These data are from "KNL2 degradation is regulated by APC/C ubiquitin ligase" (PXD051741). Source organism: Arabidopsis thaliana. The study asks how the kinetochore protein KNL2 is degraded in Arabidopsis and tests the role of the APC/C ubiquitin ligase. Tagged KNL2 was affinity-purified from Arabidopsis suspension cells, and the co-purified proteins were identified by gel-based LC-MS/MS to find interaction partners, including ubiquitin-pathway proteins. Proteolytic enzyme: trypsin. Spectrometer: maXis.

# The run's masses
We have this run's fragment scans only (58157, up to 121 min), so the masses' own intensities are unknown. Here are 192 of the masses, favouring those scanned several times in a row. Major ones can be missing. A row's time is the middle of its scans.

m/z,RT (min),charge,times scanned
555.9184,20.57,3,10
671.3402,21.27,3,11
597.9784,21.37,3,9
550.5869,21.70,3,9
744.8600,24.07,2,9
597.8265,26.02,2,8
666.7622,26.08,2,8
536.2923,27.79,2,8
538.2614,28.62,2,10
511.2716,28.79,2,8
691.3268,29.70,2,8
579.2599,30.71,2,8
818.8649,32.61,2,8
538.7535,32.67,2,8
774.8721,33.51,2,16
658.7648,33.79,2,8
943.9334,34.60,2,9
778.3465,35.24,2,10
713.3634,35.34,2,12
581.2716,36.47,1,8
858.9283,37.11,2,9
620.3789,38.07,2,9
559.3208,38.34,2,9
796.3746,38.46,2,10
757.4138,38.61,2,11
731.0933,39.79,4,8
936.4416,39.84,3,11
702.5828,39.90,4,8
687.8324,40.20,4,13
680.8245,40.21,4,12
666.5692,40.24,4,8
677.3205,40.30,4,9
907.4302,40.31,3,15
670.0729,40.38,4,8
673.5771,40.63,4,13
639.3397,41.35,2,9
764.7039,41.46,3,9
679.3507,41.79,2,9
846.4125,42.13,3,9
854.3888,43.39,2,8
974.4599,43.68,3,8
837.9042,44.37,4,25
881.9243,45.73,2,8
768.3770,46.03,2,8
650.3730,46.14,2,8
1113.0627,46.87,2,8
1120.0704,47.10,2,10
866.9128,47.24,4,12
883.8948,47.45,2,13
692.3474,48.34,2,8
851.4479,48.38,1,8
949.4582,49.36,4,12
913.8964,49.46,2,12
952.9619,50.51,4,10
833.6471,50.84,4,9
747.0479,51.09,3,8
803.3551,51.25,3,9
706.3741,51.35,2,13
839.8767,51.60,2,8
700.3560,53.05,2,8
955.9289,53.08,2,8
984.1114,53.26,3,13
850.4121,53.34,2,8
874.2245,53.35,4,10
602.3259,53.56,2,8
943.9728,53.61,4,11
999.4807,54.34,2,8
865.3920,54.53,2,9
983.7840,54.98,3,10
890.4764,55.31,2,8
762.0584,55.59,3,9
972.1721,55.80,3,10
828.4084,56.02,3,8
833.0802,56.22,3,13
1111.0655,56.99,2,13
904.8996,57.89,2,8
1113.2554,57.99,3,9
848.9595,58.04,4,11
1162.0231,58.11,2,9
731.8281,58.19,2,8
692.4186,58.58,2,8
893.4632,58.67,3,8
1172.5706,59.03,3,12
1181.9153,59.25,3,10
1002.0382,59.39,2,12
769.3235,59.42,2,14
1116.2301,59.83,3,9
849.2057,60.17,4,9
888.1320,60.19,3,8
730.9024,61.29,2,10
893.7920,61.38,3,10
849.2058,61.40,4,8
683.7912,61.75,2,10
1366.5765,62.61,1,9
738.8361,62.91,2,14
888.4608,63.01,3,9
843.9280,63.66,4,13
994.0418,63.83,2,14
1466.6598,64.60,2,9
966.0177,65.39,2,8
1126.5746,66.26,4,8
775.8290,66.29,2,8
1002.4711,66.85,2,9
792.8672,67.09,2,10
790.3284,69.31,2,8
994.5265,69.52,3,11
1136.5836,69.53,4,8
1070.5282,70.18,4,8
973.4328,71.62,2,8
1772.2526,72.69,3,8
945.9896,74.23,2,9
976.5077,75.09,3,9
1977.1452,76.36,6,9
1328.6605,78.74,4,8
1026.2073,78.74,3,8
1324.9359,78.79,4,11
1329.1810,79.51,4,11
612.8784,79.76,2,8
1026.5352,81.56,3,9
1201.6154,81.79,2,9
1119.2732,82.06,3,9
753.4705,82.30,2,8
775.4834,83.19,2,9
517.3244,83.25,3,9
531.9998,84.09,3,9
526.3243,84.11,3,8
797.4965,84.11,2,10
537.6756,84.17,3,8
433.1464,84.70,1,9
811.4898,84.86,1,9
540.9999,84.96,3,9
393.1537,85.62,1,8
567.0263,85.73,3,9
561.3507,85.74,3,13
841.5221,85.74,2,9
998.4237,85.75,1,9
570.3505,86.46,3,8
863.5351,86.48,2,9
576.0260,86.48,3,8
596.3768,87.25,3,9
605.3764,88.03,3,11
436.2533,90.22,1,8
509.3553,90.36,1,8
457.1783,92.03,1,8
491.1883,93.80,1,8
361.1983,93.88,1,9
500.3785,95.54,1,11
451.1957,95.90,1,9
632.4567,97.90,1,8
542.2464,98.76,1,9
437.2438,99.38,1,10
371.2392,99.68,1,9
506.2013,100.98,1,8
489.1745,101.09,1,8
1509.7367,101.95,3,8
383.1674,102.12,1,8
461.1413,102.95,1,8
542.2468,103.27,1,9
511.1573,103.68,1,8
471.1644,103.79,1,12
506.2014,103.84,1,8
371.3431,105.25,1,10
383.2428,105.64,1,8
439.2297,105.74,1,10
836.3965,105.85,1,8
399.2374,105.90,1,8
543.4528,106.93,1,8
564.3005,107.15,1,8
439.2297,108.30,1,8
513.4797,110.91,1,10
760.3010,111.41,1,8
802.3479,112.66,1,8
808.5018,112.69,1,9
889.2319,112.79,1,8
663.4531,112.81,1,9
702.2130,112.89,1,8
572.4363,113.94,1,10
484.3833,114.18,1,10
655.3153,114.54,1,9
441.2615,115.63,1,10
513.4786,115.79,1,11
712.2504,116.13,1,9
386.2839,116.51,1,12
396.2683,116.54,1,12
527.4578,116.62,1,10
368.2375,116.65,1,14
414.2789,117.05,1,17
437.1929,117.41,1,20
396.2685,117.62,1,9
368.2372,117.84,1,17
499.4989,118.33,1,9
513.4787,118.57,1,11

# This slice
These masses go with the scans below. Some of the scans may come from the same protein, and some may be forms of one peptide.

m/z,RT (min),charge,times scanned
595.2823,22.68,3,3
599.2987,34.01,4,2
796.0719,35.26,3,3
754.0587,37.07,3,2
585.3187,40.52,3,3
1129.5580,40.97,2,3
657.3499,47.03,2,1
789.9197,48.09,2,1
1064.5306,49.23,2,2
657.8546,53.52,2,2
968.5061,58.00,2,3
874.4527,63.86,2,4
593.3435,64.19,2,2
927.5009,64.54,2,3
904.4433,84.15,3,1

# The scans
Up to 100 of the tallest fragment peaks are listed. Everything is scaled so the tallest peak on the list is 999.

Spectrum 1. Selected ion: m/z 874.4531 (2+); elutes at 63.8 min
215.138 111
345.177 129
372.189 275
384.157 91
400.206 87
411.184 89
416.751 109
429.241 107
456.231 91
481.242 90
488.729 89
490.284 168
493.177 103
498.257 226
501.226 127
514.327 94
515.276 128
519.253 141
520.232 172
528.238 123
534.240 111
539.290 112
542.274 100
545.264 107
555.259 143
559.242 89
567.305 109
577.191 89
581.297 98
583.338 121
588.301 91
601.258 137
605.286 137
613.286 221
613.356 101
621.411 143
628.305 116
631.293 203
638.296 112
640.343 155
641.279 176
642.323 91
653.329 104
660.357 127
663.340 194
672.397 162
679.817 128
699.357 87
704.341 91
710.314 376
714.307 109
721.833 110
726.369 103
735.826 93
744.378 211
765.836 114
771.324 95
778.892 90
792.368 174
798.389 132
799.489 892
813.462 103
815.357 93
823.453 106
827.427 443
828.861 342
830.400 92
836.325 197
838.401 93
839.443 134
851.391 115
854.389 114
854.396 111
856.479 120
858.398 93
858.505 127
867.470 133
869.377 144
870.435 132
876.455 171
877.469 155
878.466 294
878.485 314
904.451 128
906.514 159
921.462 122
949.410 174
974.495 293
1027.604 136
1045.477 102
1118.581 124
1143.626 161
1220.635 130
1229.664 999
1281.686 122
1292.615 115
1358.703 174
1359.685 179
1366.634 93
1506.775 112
Best match: ELFESDDLPLVETLK
Confidence in the match: fairly high
Other possibilities: -
Protein: Translocase of chloroplast 132, chloroplastic (TOC132, Q9SLF3)
Labelled peaks: 1229.664 is y11; 799.489 is y7; 372.189 is b3-H2O; 744.378 is y13-H2O++; 836.325 is b7; 949.410 is b8; 1358.703 is y12; 490.284 is y4; 519.253 is b4; 1027.604 is y9; 501.226 is b4-H2O; 215.138 is a2

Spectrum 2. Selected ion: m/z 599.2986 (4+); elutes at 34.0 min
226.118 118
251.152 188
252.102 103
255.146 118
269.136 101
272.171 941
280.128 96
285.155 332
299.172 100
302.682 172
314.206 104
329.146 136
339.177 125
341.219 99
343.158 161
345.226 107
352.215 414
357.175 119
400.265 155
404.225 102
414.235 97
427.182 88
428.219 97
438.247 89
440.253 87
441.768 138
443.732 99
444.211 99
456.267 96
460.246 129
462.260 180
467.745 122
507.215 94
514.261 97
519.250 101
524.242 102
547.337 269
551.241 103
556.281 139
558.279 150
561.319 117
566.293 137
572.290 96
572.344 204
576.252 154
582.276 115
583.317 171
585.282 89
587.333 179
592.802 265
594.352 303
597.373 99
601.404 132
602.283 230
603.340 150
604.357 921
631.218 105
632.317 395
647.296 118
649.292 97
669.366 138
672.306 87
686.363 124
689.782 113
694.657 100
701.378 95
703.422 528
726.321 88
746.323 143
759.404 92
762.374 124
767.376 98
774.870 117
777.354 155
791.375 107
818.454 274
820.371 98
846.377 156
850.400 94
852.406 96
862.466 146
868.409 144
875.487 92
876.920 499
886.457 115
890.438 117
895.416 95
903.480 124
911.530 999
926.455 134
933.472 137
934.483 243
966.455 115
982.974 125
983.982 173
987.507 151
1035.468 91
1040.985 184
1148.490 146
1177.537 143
Best match: SILNDVARPHNEDDDVGFKPR
Confidence in the match: high
Other possibilities: -
Protein: hypothetical protein (AN1_LOCUS26742, A0A654GF01)
Labelled peaks: 272.171 is y2; 604.357 is y5; 703.422 is y6; 876.920 is y15++; 352.215 is y6++; 818.454 is y7; 547.337 is y4; 1040.985 is y18++; 587.333 is y5-NH3; 983.982 is y17++; 302.682 is y5++; 343.158 is internal-LND; 846.377 is b15++; 400.265 is y3; 868.409 is y15-NH3++; 1177.537 is y10; 933.472 is y8; 329.146 is internal-NDV; 926.455 is y16++; 255.146 is y2-NH3; 314.206 is b3; 341.219 is internal-ILN

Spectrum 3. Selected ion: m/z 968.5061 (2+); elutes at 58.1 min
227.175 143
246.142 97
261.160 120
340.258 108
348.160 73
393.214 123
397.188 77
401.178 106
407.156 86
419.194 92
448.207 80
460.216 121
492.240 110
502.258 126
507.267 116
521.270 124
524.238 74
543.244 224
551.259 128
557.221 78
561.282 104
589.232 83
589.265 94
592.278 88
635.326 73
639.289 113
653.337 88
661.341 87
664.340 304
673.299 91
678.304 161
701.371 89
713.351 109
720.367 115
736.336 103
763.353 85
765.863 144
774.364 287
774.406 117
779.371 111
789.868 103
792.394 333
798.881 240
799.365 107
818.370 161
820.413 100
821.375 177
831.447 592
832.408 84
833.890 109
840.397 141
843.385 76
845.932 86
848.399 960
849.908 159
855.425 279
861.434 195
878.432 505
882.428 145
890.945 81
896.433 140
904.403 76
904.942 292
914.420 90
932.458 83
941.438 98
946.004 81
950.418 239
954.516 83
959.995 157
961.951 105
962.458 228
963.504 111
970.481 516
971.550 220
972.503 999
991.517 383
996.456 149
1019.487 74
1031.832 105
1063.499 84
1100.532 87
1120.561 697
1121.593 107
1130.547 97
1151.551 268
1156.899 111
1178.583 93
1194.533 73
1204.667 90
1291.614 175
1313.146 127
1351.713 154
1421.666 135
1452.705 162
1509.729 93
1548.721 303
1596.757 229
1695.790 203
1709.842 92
Best match: ILLSGPSGSEIYQEMLAK
Confidence in the match: fairly high
Other possibilities: -
Protein: AAA+ ATPase domain-containing protein (At4g02480, A0A178UYB6)
Labelled peaks: 855.425 is y16++; 798.881 is y15++; 1596.757 is y15; 1452.705 is y13; 959.995 is precursor-NH3++; 882.428 is y7; 227.175 is b2; 340.258 is b3; 789.868 is y15-H2O++; 1509.729 is y14; 1709.842 is y16; 701.371 is y6-H2O

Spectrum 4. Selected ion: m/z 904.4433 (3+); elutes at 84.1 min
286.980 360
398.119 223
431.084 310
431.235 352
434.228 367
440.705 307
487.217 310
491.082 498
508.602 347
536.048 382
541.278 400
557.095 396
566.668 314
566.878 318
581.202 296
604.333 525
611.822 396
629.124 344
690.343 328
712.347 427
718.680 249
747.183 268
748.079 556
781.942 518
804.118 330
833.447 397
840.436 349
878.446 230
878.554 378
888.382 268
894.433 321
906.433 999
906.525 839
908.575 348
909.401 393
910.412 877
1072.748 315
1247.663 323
Best match: no reliable match

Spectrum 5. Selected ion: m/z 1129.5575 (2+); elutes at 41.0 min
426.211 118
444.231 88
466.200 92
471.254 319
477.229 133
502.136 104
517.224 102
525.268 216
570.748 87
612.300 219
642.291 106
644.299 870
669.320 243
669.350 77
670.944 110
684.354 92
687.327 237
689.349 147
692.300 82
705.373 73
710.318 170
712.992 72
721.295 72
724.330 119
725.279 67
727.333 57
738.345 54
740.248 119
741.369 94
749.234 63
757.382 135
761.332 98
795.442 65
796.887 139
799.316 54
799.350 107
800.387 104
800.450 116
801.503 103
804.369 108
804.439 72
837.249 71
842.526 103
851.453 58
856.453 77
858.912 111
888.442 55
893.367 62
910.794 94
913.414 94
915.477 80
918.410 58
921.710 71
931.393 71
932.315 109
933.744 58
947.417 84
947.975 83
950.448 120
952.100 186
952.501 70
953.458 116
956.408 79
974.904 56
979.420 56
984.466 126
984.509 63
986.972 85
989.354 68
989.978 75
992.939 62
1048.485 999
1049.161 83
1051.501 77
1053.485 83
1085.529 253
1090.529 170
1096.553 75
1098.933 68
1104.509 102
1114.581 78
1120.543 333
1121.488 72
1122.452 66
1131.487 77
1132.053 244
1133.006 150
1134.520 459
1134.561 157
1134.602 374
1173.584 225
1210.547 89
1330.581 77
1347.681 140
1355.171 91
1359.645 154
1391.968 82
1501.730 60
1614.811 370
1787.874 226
Best match: LQQTPTPM[Oxidation]ATPGYVIPEENR
Confidence in the match: fairly high
Other possibilities: -
Protein: hypothetical protein (AN1_LOCUS26742, A0A654GF01)
Labelled peaks: 644.299 is y5; 1614.811 is b15; 1120.543 is precursor-H2O++; 471.254 is b4; 1085.529 is b10; 1787.874 is y16; 1173.584 is y10; 757.382 is y6; 984.466 is b9; 669.350 is b6; 856.453 is y7; 1501.730 is b14; 738.345 is y13-NH3++

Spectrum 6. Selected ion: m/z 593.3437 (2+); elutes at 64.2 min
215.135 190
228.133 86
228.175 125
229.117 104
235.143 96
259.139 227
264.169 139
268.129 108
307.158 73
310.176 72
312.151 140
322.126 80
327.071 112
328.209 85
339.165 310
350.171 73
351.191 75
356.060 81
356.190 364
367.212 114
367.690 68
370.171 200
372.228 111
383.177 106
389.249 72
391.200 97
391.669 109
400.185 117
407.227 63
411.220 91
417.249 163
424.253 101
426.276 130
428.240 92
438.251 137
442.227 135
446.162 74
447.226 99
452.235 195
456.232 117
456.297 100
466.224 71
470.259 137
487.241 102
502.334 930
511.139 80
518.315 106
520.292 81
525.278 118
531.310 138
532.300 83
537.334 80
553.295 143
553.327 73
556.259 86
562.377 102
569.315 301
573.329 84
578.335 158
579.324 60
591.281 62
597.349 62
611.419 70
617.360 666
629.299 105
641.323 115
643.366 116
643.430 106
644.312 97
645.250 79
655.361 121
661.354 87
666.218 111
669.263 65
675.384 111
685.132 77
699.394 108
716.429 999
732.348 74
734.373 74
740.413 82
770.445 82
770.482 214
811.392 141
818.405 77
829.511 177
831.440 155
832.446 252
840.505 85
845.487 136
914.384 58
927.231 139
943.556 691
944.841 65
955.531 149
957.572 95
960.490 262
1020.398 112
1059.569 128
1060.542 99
Best match: EINIVDLLTR
Confidence in the match: high
Other possibilities: -
Protein: hypothetical protein (AT9943_LOCUS6838, A0A7G2E6M3)
Labelled peaks: 716.429 is y6; 502.334 is y4; 943.556 is y8; 617.360 is y5; 339.165 is b3-H2O; 259.139 is y2-NH3; 215.135 is a2; 829.511 is y7; 470.259 is b4; 442.227 is internal-NIVD; 389.249 is y3

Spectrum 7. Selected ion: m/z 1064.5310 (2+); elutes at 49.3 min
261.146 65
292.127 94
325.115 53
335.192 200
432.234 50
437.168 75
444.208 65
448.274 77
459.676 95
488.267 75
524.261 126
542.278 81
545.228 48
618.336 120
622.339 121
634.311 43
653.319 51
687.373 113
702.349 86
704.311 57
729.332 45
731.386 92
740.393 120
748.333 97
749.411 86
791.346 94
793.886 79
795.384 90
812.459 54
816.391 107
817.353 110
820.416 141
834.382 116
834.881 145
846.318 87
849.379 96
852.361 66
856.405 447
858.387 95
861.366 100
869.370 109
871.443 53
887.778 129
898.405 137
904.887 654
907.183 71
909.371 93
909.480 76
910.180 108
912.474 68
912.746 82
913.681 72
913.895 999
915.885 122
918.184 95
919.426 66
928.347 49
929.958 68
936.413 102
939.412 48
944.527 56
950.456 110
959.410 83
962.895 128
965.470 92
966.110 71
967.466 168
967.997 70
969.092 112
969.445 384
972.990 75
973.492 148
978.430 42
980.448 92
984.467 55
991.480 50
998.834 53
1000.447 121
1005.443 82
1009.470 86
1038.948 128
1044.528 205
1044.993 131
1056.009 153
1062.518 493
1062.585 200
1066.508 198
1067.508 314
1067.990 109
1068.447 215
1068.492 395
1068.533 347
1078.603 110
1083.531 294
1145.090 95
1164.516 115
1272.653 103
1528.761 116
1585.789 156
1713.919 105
Best match: AVATEAGANFINISM[Oxidation]SSITSK
Confidence in the match: fairly high
Other possibilities: -
Protein: AAA+ ATPase domain-containing protein (At4g02480, A0A178UYB6)
Labelled peaks: 856.405 is y8; 1083.531 is y10; 335.192 is y3; 1066.508 is y10-NH3; 1585.789 is y15; 1056.009 is precursor-NH3++; 622.339 is y6; 1528.761 is y14; 1272.653 is b13; 448.274 is y4; 653.319 is b8-H2O

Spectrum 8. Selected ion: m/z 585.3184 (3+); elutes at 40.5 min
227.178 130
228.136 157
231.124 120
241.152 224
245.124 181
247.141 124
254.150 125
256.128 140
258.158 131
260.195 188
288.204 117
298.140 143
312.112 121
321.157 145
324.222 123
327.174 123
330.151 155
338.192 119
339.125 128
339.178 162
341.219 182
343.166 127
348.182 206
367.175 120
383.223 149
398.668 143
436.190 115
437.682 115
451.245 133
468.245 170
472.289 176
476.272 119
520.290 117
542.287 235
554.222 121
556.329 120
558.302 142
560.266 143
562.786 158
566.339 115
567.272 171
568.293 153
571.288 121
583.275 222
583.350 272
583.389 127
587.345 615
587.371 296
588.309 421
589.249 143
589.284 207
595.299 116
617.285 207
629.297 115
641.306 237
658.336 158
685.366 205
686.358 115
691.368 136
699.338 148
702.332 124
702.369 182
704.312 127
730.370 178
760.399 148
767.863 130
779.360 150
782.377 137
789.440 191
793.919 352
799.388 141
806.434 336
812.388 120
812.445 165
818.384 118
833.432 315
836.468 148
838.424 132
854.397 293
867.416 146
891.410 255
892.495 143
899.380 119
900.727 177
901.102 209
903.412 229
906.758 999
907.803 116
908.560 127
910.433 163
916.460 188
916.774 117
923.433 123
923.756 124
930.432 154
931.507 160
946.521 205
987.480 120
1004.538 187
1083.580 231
Best match: AAAGLSVTHLGDSVSAGLK
Confidence in the match: fairly high
Other possibilities: -
Protein: Translocase of chloroplast 132, chloroplastic (TOC132, Q9SLF3)
Labelled peaks: 806.434 is y17++; 833.432 is y9; 542.287 is y11++; 1083.580 is y11; 946.521 is y10; 260.195 is y2

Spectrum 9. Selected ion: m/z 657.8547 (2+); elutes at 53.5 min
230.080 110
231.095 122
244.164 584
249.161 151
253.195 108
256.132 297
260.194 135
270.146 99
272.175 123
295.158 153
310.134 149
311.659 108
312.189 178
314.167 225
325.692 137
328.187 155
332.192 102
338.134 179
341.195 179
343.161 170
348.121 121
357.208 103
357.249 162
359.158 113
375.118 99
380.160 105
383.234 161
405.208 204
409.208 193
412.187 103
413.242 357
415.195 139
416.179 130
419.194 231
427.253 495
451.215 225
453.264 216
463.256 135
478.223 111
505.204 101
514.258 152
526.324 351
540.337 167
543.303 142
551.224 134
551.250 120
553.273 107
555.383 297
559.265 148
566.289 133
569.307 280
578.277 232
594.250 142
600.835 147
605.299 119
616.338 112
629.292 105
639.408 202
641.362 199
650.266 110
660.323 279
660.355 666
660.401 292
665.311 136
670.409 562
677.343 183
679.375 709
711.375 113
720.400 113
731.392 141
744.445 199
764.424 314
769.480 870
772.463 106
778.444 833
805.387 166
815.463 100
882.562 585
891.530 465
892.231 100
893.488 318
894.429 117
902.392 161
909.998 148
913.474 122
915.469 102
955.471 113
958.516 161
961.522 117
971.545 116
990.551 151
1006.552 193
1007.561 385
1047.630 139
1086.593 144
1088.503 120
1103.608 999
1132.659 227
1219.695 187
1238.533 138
Best match: NPPDIVLYLDR
Confidence in the match: high
Other possibilities: -
Protein: Translocase of chloroplast 132, chloroplastic (TOC132, Q9SLF3)
Labelled peaks: 1103.608 is y9; 778.444 is y6; 679.375 is y5; 891.530 is y7; 1007.561 is b9-H2O; 1006.552 is y8; 600.835 is y10++; 1086.593 is y9-NH3; 543.303 is y9-H2O++; 566.289 is y4

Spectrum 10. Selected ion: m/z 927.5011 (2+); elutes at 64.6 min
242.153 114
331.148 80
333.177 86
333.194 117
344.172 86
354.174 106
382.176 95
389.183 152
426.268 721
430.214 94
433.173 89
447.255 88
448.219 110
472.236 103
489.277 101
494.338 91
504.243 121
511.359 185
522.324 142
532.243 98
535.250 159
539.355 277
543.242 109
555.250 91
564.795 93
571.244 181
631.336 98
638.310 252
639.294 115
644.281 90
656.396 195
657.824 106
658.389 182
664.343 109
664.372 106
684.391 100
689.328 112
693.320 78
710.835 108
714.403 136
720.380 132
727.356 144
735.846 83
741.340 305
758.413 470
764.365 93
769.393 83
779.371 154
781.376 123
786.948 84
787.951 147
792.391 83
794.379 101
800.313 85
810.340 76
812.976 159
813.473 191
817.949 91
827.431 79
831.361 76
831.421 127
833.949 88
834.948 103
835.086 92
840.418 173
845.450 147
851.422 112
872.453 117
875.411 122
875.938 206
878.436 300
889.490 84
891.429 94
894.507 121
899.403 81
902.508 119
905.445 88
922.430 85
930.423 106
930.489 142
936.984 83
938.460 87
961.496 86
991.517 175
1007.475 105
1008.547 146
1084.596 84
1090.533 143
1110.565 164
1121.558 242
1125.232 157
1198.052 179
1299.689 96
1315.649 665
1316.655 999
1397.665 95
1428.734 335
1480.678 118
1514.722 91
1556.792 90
Best match: IAIQLPQEEALLSDWK
Confidence in the match: high
Other possibilities: -
Protein: AAA+ ATPase domain-containing protein (At4g02480, A0A178UYB6)
Labelled peaks: 1316.655 is y11 isotope; 426.268 is b4; 1315.649 is y11; 1428.734 is y12; 539.355 is b5; 511.359 is a5; 535.250 is y4; 1090.533 is y9; 522.324 is b5-NH3; 333.194 is y2; 448.219 is y3; 1556.792 is y13; 961.496 is y8

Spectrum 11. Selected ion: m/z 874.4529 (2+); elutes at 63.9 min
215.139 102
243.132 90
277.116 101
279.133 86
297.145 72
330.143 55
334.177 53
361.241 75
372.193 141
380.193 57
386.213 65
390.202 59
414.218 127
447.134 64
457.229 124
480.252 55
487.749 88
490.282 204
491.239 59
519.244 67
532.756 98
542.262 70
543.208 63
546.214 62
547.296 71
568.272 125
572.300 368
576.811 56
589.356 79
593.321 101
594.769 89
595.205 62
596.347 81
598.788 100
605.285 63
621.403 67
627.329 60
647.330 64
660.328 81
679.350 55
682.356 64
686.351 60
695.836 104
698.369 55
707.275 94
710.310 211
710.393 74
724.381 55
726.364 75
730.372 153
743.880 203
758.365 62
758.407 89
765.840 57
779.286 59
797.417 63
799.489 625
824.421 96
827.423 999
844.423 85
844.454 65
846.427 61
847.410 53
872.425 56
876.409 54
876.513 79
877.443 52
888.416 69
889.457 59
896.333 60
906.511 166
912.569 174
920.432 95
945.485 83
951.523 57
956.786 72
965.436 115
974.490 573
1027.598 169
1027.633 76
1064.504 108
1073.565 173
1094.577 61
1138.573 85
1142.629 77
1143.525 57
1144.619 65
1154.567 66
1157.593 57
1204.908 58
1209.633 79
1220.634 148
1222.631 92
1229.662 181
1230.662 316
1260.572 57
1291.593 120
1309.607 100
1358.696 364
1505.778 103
Same precursor as scan 1 and at about the same time. Recurring here: that scan's b4, y4, y7, y9, y11 and y12.
Best match: ELFESDDLPLVETLK
Confidence in the match: high
Other possibilities: -
Protein: Translocase of chloroplast 132, chloroplastic (TOC132, Q9SLF3)
Labelled peaks: 799.489 is y7; 1358.696 is y12; 490.282 is y4; 1229.662 is y11; 912.569 is y8; 1027.598 is y9; 372.193 is b3-H2O; 1505.778 is y13; 215.139 is a2; 243.132 is b2; 589.356 is y5; 1142.629 is y10; 361.241 is y3; 519.244 is b4; 447.134 is internal-ESDD; 390.202 is b3

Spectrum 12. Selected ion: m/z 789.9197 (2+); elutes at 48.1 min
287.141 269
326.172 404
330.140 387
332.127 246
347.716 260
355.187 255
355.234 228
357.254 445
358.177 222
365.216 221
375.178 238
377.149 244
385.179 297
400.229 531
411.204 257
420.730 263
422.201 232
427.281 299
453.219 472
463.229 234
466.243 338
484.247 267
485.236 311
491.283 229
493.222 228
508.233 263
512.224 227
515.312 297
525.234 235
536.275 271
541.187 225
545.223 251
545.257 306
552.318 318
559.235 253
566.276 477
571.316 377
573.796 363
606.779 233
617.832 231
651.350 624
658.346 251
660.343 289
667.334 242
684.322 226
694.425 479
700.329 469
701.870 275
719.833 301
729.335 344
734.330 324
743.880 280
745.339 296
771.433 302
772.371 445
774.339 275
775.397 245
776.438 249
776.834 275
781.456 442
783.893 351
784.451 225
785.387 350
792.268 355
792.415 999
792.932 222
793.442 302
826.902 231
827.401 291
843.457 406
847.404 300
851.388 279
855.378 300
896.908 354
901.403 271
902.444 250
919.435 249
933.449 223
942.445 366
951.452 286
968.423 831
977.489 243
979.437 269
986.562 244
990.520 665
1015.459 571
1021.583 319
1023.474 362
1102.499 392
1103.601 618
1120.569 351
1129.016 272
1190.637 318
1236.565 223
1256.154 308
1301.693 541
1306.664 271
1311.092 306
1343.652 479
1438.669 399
Best match: TSSLSLFEAQSAPLK
Confidence in the match: fairly high
Other possibilities: -
Protein: a variant or close relative of AAA+ ATPase domain-containing protein (At4g02480, A0A178UYB6)
Labelled peaks: 990.520 is y9; 1103.601 is y10; 357.254 is y3; 843.457 is y8; 571.316 is b6-H2O; 552.318 is y10++; 1190.637 is y11; 847.404 is b8-H2O; 515.312 is y5

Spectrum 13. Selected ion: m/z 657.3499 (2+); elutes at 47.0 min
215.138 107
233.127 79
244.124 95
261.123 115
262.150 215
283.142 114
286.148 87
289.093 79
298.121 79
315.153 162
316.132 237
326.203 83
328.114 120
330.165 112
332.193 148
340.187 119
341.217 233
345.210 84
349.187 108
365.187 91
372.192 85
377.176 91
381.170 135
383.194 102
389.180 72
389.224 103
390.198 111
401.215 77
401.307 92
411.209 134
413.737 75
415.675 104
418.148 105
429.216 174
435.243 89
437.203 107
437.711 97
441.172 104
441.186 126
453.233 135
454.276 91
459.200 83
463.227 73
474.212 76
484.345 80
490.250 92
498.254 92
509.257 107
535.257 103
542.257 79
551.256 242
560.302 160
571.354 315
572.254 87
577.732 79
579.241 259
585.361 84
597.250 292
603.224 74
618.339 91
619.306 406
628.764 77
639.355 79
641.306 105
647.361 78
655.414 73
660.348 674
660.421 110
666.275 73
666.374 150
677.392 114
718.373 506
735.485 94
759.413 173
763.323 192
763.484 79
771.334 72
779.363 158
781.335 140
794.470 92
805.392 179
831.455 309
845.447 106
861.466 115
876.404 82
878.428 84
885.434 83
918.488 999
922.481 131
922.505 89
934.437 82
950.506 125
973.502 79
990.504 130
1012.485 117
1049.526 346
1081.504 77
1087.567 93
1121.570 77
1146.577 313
Best match: [Gln->pyro-Glu]-QLVETTVEVANK
Confidence in the match: fairly high
Other possibilities: -
Protein: hypothetical protein (AN1_LOCUS26742, A0A654GF01)
Labelled peaks: 560.302 is y5; 332.193 is y3; 453.233 is b4; 990.504 is y9; 861.466 is y8

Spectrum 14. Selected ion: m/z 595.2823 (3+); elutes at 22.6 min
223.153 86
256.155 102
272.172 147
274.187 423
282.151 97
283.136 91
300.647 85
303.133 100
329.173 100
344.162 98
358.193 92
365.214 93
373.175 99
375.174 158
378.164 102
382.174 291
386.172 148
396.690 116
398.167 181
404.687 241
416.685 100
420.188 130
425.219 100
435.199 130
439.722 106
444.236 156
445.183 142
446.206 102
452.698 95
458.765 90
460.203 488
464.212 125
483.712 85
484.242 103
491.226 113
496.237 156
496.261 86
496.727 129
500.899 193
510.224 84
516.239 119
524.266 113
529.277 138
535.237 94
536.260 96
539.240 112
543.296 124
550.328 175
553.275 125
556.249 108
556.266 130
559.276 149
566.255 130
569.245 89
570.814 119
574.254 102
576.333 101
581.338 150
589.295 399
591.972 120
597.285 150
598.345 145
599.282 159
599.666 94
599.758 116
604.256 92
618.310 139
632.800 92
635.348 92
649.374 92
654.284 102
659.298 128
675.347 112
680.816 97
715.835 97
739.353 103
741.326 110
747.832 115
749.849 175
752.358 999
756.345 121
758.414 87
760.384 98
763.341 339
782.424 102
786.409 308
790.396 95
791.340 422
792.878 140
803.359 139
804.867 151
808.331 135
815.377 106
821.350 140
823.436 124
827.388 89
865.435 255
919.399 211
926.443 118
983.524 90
Best match: SSLHDGGHQIYEADVR
Confidence in the match: fairly high
Other possibilities: -
Protein: hypothetical protein (AT9943_LOCUS6838, A0A7G2E6M3)
Labelled peaks: 752.358 is y6; 460.203 is b9++; 274.187 is y2; 791.340 is b8; 589.295 is y5; 865.435 is y7; 919.399 is b9; 654.284 is b7; 425.219 is b4

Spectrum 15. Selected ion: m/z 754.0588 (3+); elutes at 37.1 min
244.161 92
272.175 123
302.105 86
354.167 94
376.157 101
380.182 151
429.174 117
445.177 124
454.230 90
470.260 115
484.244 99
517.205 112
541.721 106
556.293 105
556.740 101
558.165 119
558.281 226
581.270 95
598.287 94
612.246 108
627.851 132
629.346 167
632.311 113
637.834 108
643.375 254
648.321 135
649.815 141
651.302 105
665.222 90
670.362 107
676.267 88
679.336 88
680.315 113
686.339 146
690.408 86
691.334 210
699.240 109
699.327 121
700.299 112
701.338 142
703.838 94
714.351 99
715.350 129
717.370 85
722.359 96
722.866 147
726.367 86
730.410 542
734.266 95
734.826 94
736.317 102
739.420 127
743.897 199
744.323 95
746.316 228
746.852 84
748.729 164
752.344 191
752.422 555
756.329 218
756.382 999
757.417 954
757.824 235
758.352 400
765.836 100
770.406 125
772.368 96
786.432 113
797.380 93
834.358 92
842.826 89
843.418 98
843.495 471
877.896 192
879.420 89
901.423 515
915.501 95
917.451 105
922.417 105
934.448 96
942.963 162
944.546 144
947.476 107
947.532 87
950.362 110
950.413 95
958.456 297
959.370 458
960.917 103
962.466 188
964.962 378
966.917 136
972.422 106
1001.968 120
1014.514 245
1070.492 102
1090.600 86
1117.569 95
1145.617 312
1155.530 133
Best match: KPTSSVDADITGGSTLSSQALPK
Confidence in the match: fairly high
Other possibilities: -
Protein: AAA+ ATPase domain-containing protein (At4g02480, A0A178UYB6)
Labelled peaks: 730.410 is y7; 901.423 is b9; 843.495 is y8; 1145.617 is y12; 643.375 is y6; 1014.514 is b10; 558.281 is b11++; 944.546 is y9; 649.815 is b14-H2O++; 1155.530 is b12-NH3; 715.350 is b7; 484.244 is b5-NH3; 244.161 is y2

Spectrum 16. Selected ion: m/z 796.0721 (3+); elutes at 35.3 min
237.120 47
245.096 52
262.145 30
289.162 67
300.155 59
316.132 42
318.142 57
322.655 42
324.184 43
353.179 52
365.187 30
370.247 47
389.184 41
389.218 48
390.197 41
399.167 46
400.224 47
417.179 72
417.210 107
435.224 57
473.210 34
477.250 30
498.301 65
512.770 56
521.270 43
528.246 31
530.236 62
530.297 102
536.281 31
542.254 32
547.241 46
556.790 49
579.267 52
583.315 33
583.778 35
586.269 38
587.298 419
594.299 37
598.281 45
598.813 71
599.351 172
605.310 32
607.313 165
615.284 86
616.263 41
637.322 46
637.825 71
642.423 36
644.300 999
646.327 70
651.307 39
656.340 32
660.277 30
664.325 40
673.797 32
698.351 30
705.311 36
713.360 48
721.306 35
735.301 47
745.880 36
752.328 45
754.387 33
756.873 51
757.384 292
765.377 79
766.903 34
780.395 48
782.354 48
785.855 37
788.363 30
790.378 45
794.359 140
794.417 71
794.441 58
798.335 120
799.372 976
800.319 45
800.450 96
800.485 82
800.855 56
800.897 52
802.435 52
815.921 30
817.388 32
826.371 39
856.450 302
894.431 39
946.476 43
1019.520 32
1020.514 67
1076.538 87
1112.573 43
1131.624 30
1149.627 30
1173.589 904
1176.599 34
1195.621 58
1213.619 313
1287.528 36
Compared with scan 5, this peptide measures about 128.09 Da heavier. Shared peaks include that scan's y5, y6, y7 and y10. Moved by the same mass: that scan's b4 to 599.351 (b5 here), b9 to 1112.573 (b10 here), b10 to 1213.619 (b11 here).
Best match: KLQQTPTPM[Oxidation]ATPGYVIPEENR
Confidence in the match: high
Other possibilities: -
Protein: hypothetical protein (AN1_LOCUS26742, A0A654GF01)
Labelled peaks: 644.300 is y5; 1173.589 is y10; 587.298 is y10++; 1213.619 is b11; 856.450 is y7; 757.384 is y6; 599.351 is b5; 607.313 is b11++; 417.210 is internal-PGYV; 530.297 is internal-PGYVI; 1076.538 is y9; 615.284 is internal-PTPM[Oxidation]AT; 417.179 is internal-TPM[Oxidation]A; 598.813 is b11-NH3++; 637.825 is y11++; 289.162 is y2; 498.301 is b4; 300.155 is internal-TPT; 1195.621 is b11-H2O; 318.142 is internal-PGY; 512.770 is b9-NH3++; 245.096 is internal-PM[Oxidation]; 756.873 is b14-H2O++; 556.790 is b10++; 370.247 is b3; 547.241 is y4; 1112.573 is b10; 521.270 is b9++; 316.132 is internal-PM[Oxidation]A; 322.655 is y5++; 664.325 is y12-H2O++; 894.431 is y16++; 1019.520 is y8; 1149.627 is b11-CH4SO

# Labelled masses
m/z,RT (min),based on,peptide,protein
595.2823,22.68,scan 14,SSLHDGGHQIYEADVR,hypothetical protein (A0A7G2E6M3)
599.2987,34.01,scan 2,SILNDVARPHNEDDDVGFKPR,hypothetical protein (A0A654GF01)
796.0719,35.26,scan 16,KLQQTPTPM[Oxidation]ATPGYVIPEENR,hypothetical protein (A0A654GF01)
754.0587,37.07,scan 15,KPTSSVDADITGGSTLSSQALPK,AAA+ ATPase domain-containing protein (A0A178UYB6)
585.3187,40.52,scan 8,AAAGLSVTHLGDSVSAGLK,TOC132
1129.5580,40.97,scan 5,LQQTPTPM[Oxidation]ATPGYVIPEENR,hypothetical protein (A0A654GF01)
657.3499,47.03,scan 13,[Gln->pyro-Glu]-QLVETTVEVANK,hypothetical protein (A0A654GF01)
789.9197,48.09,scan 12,TSSLSLFEAQSAPLK,a variant or close relative of AAA+ ATPase domain-containing protein (A0A178UYB6)
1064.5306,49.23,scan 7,AVATEAGANFINISM[Oxidation]SSITSK,AAA+ ATPase domain-containing protein (A0A178UYB6)
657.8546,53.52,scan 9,NPPDIVLYLDR,TOC132
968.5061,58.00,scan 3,ILLSGPSGSEIYQEMLAK,AAA+ ATPase domain-containing protein (A0A178UYB6)
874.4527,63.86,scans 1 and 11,ELFESDDLPLVETLK,TOC132
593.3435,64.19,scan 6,EINIVDLLTR,hypothetical protein (A0A7G2E6M3)
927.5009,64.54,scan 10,IAIQLPQEEALLSDWK,AAA+ ATPase domain-containing protein (A0A178UYB6)
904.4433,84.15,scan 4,unknown,-

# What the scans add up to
- Scans 1, 8, 9 and 11: 3 peptides of Translocase of chloroplast 132, chloroplastic (TOC132, Q9SLF3). These scans cover residues 68-82, 656-666 and 1059-1077 of its 1206 residues.
- Scans 2, 5, 13 and 16: 4 peptides of hypothetical protein (AN1_LOCUS26742, A0A654GF01). These scans cover residues 76-96, 395-415 and 797-808 of its 1270 residues.
- Scans 3, 7, 10, 12 and 15: 5 peptides of AAA+ ATPase domain-containing protein (At4g02480, A0A178UYB6) or of its close relatives.
- Scans 6 and 14: 2 peptides of hypothetical protein (AT9943_LOCUS6838, A0A7G2E6M3). These scans cover residues 159-168 and 422-437 of its 994 residues.